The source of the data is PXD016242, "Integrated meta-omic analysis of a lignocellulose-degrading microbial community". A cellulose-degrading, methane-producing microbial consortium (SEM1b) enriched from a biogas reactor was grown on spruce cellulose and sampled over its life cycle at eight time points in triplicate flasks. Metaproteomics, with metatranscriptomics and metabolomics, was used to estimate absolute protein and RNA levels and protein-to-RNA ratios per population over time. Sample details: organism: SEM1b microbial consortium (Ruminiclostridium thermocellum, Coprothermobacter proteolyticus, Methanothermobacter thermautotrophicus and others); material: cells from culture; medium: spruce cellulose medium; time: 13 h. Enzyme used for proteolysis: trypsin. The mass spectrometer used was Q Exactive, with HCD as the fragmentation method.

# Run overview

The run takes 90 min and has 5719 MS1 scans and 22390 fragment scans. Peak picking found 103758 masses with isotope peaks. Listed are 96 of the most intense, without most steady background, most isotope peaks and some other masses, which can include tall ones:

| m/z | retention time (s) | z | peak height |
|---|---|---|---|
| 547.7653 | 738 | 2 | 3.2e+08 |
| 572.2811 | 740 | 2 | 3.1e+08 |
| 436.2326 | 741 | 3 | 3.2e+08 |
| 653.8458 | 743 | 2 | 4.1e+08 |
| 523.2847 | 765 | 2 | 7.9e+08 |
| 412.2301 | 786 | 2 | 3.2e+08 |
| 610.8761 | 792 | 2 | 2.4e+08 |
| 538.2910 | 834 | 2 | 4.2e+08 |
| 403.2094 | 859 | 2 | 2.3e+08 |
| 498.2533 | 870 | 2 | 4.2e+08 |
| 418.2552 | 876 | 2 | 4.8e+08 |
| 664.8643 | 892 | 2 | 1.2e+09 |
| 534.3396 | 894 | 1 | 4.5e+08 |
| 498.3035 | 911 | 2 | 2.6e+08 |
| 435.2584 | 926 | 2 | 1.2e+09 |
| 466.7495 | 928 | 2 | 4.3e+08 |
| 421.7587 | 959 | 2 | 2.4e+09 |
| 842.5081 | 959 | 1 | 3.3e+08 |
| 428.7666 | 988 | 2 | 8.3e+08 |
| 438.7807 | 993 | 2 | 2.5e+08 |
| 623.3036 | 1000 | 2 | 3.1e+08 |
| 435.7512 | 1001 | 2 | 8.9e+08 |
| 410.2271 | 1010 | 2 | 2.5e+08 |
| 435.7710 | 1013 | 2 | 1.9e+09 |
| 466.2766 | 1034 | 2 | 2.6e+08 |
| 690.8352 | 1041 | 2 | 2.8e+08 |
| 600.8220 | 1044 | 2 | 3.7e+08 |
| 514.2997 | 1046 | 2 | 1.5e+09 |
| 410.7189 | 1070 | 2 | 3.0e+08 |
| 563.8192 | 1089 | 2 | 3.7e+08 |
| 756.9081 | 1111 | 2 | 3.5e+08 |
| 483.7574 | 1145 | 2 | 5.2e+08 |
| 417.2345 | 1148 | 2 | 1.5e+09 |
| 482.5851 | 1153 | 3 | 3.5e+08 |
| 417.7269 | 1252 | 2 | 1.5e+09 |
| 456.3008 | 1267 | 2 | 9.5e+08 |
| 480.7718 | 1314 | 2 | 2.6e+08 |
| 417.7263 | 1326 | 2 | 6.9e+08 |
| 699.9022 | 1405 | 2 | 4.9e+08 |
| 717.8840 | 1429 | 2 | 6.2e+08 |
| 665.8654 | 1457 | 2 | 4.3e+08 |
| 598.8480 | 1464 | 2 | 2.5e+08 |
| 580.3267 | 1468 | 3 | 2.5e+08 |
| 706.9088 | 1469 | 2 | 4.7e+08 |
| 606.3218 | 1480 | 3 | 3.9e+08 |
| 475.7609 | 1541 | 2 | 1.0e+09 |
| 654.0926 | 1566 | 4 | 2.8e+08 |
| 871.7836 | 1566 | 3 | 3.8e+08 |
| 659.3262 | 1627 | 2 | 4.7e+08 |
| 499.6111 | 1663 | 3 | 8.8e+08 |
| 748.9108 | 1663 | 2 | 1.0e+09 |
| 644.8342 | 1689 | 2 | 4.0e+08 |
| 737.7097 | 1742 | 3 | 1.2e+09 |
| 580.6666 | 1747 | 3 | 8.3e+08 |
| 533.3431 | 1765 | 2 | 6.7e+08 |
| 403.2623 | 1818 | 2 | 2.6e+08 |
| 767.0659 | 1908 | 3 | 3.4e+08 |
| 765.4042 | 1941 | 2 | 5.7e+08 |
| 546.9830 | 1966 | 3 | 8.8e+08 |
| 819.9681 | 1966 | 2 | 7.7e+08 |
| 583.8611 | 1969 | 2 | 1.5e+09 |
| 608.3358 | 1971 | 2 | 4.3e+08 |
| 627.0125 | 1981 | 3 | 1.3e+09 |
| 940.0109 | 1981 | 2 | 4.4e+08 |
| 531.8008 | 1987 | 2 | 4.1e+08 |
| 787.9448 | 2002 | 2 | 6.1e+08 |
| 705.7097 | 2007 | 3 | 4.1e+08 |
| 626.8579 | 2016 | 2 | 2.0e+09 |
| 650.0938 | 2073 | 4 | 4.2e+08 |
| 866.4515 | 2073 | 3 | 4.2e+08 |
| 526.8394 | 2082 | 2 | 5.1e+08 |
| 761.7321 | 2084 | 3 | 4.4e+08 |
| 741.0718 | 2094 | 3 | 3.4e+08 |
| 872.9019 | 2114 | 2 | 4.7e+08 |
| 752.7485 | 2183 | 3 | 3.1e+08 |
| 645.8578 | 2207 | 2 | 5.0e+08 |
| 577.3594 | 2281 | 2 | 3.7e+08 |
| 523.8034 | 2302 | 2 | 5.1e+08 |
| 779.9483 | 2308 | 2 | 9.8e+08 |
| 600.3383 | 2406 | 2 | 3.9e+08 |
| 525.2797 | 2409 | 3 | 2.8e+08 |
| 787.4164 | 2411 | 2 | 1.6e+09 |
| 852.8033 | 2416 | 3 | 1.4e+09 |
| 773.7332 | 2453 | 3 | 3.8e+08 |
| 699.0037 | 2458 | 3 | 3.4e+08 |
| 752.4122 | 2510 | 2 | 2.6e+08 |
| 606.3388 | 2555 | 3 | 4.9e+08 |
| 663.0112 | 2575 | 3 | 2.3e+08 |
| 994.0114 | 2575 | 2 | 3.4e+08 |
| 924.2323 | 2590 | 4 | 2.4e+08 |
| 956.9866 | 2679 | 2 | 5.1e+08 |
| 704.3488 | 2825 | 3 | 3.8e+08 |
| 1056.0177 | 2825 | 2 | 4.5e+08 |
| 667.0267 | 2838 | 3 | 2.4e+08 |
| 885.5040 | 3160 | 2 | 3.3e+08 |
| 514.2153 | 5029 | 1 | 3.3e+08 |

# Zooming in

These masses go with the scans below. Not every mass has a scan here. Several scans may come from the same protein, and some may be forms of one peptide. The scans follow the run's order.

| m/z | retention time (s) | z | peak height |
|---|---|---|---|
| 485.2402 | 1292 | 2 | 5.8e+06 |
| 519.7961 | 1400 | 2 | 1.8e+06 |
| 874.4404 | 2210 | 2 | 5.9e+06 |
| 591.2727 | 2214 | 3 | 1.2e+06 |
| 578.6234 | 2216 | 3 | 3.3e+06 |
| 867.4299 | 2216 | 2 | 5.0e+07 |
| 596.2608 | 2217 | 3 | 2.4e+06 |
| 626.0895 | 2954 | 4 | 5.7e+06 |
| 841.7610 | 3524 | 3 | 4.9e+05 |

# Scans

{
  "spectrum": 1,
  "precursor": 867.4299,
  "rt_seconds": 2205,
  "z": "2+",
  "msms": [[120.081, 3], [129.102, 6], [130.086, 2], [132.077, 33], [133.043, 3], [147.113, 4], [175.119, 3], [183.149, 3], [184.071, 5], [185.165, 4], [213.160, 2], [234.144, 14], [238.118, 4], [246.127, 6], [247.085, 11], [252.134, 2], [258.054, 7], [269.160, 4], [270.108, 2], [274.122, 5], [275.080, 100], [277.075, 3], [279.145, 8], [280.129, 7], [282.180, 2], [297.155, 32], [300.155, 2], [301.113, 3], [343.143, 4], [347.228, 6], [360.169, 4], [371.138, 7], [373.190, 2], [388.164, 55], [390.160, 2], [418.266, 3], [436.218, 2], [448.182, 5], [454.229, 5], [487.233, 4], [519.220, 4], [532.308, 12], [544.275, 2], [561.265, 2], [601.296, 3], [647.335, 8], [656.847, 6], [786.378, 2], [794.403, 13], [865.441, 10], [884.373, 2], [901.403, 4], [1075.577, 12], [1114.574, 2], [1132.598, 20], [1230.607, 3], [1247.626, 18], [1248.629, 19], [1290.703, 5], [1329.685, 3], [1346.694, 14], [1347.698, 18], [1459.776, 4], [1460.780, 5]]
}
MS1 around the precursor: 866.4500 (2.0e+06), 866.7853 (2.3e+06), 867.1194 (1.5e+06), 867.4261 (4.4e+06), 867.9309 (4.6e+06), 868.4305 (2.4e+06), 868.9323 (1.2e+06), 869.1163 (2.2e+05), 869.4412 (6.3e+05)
What each peak is:
147.113: y1
234.144: y2
347.228: y3
418.266: y4
532.308: y5
647.335: y6
794.403: y7
865.441: y8
1075.577: y10
1132.598: y11
1247.626: y12
1346.694: y13
1459.776: y14
275.080: b2
388.164: b3
487.233: b4
129.102: y1-H2O
130.086: y1-NH3
1230.607: y12-NH3
258.054: b2-NH3
371.138: b3-NH3
247.085: a2
360.169: a3
185.165: int IV-CO
213.160: int IV
246.127: int C[Carbamidomethyl]I-CO
270.108: int DGP
274.122: int C[Carbamidomethyl]I
282.180: int PLA
301.113: int DNA
373.190: int C[Carbamidomethyl]IV
448.182: int AFDN
544.275: int PLAFD
120.081: F immonium
133.043: C(cam) immonium
1248.629: y12 13C
1347.698: y13 13C
1460.780: y14 13C
Assignment: NC[Carbamidomethyl]IVDGPLAFDNAISK (99%)

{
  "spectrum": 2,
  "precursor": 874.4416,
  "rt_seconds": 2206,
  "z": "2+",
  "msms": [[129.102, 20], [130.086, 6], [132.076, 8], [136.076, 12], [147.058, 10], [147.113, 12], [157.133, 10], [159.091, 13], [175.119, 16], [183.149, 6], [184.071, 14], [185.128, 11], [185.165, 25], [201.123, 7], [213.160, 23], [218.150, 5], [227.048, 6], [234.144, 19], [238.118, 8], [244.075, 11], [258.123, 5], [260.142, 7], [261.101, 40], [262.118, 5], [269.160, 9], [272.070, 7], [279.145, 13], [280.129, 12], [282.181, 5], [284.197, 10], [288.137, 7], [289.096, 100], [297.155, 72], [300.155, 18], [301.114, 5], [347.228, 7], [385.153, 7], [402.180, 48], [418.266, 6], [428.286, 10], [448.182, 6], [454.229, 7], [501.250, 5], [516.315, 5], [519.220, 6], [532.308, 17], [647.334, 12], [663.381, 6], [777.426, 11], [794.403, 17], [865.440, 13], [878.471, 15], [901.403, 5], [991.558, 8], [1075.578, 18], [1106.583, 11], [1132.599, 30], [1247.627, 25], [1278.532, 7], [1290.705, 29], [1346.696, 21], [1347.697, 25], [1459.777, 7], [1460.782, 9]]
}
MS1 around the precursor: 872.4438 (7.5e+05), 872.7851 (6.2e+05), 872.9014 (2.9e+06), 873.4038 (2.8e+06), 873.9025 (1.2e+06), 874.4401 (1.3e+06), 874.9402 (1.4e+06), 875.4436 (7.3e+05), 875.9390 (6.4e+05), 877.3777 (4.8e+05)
Relative to scan 1, the neutral mass is about 14.02 Da heavier. Recurring here: scan 1's y6, y7, y8, y10, y11, y12, y13 and y14. Shifted by that mass: that scan's b2 to 289.096, b3 to 402.180, b4 to 501.250.
What each peak is:
147.113: y1
234.144: y2
347.228: y3
418.266: y4
532.308: y5
647.334: y6
794.403: y7
865.440: y8
1075.578: y10
1132.599: y11
1247.627: y12
1346.696: y13
1459.777: y14
289.096: b2
402.180: b3
501.250: b4
129.102: y1-H2O
130.086: y1-NH3
272.070: b2-NH3
385.153: b3-NH3
261.101: a2
157.133: int LA-CO
185.128: int LA
185.165: int IV-CO
201.123: int IS
213.160: int IV
260.142: int C[Propionamide]I-CO
282.181: int PLA
288.137: int C[Propionamide]I
301.114: int DNA
448.182: int AFDN
1347.697: y13 13C
1460.782: y14 13C
Assignment: NC[Propionamide]IVDGPLAFDNAISK (75%)

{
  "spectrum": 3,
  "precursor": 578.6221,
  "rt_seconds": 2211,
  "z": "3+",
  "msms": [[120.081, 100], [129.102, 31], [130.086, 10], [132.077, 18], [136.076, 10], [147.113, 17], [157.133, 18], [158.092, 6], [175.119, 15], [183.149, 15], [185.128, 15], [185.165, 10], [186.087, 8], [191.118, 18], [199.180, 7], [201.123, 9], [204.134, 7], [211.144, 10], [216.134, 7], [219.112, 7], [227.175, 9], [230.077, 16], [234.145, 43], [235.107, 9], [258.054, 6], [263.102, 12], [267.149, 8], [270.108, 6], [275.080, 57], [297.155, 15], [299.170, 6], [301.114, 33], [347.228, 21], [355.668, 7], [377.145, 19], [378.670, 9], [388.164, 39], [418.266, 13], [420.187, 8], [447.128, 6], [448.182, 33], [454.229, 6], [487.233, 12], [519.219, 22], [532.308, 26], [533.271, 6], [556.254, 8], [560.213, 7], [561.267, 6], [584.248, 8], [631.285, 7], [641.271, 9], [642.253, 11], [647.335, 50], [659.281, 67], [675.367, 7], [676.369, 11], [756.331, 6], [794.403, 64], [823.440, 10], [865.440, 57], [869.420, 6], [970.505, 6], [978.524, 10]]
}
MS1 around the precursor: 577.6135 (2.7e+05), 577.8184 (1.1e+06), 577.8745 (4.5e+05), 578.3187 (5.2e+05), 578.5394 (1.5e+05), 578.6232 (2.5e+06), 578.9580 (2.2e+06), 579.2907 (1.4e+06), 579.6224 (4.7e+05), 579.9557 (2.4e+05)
The same neutral mass as scan 1, at another charge and at about the same time. The peaks in common include scan 1's y1, y2, y3, y4, y5, y6, y7 and y8.
What each peak is:
147.113: y1
234.145: y2
347.228: y3
418.266: y4
532.308: y5
647.335: y6
794.403: y7
865.440: y8
978.524: y9
275.080: b2
388.164: b3
487.233: b4
659.281: b6
756.331: b7
869.420: b8
129.102: y1-H2O
130.086: y1-NH3
216.134: y2-H2O
201.123: y4-NH3++
258.054: b2-NH3
584.248: b5-H2O
641.271: b6-H2O
642.253: b6-NH3
631.285: a6
157.133: int LA-CO
158.092: int NA-CO
183.149: int PL-CO
185.128: int LA
186.087: int NA
191.118: int AF-CO
211.144: int PL
219.112: int AF
230.077: int DN
235.107: int FD-CO
263.102: int FD
270.108: int DGP
299.170: int NAI
301.114: int DNA
377.145: int FDN
448.182: int AFDN
120.081: F immonium
Assignment: NC[Carbamidomethyl]IVDGPLAFDNAISK (99%)

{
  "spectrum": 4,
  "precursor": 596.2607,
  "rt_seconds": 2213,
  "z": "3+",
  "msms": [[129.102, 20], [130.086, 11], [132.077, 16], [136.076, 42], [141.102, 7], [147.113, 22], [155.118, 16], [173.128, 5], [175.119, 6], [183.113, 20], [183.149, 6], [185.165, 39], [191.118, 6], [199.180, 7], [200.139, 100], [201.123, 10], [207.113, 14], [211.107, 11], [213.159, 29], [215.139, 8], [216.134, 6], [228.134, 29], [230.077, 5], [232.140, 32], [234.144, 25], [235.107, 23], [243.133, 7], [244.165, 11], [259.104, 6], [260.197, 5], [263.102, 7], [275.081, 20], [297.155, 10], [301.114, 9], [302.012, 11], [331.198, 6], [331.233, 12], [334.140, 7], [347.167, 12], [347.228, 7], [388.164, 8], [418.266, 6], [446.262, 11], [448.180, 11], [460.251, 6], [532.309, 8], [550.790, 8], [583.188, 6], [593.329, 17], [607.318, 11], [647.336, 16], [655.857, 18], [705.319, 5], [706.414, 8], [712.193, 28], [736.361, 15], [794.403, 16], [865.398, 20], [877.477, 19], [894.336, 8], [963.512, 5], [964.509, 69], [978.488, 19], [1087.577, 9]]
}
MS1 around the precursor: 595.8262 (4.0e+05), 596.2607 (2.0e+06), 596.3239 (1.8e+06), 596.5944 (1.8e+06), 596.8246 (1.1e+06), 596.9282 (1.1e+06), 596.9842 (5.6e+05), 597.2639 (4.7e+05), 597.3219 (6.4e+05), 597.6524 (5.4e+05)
Against scan 1, this peptide measures about 52.92 Da heavier. Recurring here: that scan's b3, y1, y2, y3, y4, y5, y6 and y7.
What each peak is:
147.113: y1
234.144: y2
347.228: y3
418.266: y4
532.309: y5
647.336: y6
794.403: y7
275.081: b2
388.164: b3
712.193: b6
129.102: y1-H2O
130.086: y1-NH3
216.134: y2-H2O
201.123: y4-NH3++
Assignment: NC[Carbamidomethyl]IVDGPLAFDNAISK + an iron(III) ion in place of three protons (+52.911 Da) (site open) (90%)

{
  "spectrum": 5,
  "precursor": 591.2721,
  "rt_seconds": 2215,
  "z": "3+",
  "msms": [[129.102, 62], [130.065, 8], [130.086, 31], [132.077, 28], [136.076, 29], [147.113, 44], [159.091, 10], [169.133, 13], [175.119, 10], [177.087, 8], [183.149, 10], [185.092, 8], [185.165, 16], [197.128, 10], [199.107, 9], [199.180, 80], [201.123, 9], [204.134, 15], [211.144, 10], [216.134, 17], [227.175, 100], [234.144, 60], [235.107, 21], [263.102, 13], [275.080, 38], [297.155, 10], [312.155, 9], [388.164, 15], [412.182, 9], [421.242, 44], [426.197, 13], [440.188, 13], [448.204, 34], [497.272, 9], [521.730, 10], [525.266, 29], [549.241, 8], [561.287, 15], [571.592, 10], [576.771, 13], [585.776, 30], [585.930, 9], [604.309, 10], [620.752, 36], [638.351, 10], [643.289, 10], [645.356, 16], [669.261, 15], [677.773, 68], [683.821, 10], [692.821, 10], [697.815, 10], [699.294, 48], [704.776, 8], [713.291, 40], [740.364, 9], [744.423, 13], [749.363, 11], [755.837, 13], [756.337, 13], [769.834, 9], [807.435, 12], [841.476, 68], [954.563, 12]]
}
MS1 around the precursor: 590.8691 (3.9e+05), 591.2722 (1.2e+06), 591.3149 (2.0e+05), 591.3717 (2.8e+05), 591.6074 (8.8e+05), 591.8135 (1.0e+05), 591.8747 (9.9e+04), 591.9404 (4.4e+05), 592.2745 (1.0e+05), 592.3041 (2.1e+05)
What each peak is: -
Assignment: unknown

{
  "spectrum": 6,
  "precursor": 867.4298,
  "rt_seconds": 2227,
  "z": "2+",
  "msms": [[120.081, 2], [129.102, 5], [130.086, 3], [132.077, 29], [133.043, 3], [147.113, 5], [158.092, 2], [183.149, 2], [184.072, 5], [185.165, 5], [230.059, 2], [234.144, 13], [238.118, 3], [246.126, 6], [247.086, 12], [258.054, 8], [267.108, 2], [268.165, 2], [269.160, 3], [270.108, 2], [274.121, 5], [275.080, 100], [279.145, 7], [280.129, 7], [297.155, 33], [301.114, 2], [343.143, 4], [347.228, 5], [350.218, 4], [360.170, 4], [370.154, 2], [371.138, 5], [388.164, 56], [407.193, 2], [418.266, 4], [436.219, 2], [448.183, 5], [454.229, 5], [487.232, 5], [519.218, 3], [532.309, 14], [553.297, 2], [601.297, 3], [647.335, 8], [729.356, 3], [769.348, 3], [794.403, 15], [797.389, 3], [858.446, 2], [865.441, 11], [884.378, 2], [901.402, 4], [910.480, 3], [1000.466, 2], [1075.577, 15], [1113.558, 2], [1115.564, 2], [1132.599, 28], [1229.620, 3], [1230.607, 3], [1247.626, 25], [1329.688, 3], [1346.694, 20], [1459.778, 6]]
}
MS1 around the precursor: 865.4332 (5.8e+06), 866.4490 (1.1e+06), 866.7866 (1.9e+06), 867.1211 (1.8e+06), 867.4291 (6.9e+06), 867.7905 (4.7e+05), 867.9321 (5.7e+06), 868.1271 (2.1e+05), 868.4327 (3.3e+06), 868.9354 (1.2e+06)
Same precursor as scan 1 and at about the same time. Recurring here: that scan's y6, y7, y8, y10, y11, y12, y13 and y14.
What each peak is:
147.113: y1
234.144: y2
347.228: y3
418.266: y4
532.309: y5
647.335: y6
794.403: y7
865.441: y8
1075.577: y10
1132.599: y11
1247.626: y12
1346.694: y13
1459.778: y14
275.080: b2
388.164: b3
487.232: b4
129.102: y1-H2O
130.086: y1-NH3
1115.564: y11-NH3
1229.620: y12-H2O
1230.607: y12-NH3
258.054: b2-NH3
370.154: b3-H2O
371.138: b3-NH3
247.086: a2
360.170: a3
246.126: int C[Carbamidomethyl]I-CO
268.165: int GPL
270.108: int DGP
274.121: int C[Carbamidomethyl]I
301.114: int DNA
448.183: int AFDN
120.081: F immonium
133.043: C(cam) immonium
Assignment: NC[Carbamidomethyl]IVDGPLAFDNAISK (99%)

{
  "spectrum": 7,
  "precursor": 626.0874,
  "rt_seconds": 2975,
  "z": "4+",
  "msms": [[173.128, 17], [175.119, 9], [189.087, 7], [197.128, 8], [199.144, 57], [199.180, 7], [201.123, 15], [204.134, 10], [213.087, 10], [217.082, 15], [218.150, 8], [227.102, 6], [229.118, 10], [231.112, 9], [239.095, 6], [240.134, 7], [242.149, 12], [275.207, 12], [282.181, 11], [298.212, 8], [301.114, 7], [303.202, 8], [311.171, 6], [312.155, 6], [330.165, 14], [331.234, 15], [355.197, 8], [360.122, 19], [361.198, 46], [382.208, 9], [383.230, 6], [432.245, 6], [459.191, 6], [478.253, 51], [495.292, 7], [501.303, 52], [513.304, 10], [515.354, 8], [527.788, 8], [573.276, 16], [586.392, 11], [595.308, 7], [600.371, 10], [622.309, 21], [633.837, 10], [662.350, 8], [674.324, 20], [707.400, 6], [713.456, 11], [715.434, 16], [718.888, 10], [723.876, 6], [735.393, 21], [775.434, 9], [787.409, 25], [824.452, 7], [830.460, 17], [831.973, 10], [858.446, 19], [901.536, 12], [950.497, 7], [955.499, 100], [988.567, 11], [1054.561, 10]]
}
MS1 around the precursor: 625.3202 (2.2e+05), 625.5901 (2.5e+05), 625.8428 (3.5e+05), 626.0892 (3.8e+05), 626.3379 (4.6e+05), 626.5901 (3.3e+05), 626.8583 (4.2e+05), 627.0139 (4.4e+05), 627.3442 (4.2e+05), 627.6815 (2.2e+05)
What each peak is:
218.150: y2
331.234: y3
515.354: y5
586.392: y6
715.434: y7
901.536: y9
988.567: y10
723.876: y14++
242.149: b3
513.304: b6
201.123: y2-NH3
495.292: b6-H2O
824.452: b9-H2O
Assignment: VAALSAVETVNPDM[Oxidation]VSSVEAAILAK (90%)
Probable co-eluting peptide: HAGWLGLFTAVAGGADYVLVPEKK, 4+, precursor 625.59. Ions: y2 275.207, y4 501.303, y5 600.371, b6 622.309, y6 713.456, b7 735.393

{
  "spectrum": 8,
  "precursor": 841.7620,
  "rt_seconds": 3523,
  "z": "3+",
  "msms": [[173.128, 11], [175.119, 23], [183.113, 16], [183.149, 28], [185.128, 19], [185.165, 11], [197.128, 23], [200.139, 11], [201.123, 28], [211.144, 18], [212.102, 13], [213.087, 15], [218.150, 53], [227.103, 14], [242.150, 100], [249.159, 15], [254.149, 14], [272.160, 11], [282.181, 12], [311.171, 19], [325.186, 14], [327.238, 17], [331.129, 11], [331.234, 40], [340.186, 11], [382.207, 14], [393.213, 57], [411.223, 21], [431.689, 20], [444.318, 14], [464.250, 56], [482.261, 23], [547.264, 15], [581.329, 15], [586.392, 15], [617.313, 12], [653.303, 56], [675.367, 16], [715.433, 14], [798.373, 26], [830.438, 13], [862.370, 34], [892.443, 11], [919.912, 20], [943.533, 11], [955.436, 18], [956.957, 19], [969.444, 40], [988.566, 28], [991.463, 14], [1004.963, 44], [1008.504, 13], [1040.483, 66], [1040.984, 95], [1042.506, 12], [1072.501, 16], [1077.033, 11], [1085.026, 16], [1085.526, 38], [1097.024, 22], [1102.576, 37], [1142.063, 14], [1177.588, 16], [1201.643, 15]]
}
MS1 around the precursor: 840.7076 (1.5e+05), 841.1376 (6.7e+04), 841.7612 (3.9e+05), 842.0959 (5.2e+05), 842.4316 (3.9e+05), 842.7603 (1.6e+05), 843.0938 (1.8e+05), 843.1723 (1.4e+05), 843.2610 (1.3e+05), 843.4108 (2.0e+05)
What each peak is:
218.150: y2
331.234: y3
444.318: y4
586.392: y6
715.433: y7
988.566: y10
1085.026: y21++
242.150: b3
200.139: y2-H2O
201.123: y2-NH3
1201.643: y12-NH3
254.149: int ALS-H2O
272.160: int ALS
311.171: int VNP
1085.526: y21++ 13C
Assignment: VAALSAVETVNPDMVSSVEAAILAK with a calcium ion in place of two protons (+37.947 Da) (unlocalised) (40%)

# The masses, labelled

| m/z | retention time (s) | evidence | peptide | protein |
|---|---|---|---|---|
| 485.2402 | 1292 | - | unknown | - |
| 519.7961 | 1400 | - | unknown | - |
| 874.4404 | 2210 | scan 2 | NC[Propionamide]IVDGPLAFDNAISK (uncertain) | ptb2, if the peptide is right |
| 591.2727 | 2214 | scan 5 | unknown | - |
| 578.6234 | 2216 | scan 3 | NC[Carbamidomethyl]IVDGPLAFDNAISK | ptb2 |
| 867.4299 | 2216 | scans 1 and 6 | NC[Carbamidomethyl]IVDGPLAFDNAISK | ptb2 |
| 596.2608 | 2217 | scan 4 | NC[Carbamidomethyl]IVDGPLAFDNAISK with an iron(III) ion in place of three protons (+52.911 Da); the site is not settled | ptb2 |
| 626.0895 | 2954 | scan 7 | VAALSAVETVNPDM[Oxidation]VSSVEAAILAK | ptb2 |
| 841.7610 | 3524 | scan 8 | VAALSAVETVNPDMVSSVEAAILAK with a calcium ion in place of two protons (+37.947 Da) (unlocalised) (only a guess) | ptb2, if the peptide is right |

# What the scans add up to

- Scans 1, 3, 4, 6 and 7: 2 peptides of Phosphate butyryltransferase (ptb2, B5YA15, Coprothermobacter proteolyticus). These scans cover residues 174-198 and 207-222 of its 303 residues. Scans 2 and 8 may belong here too.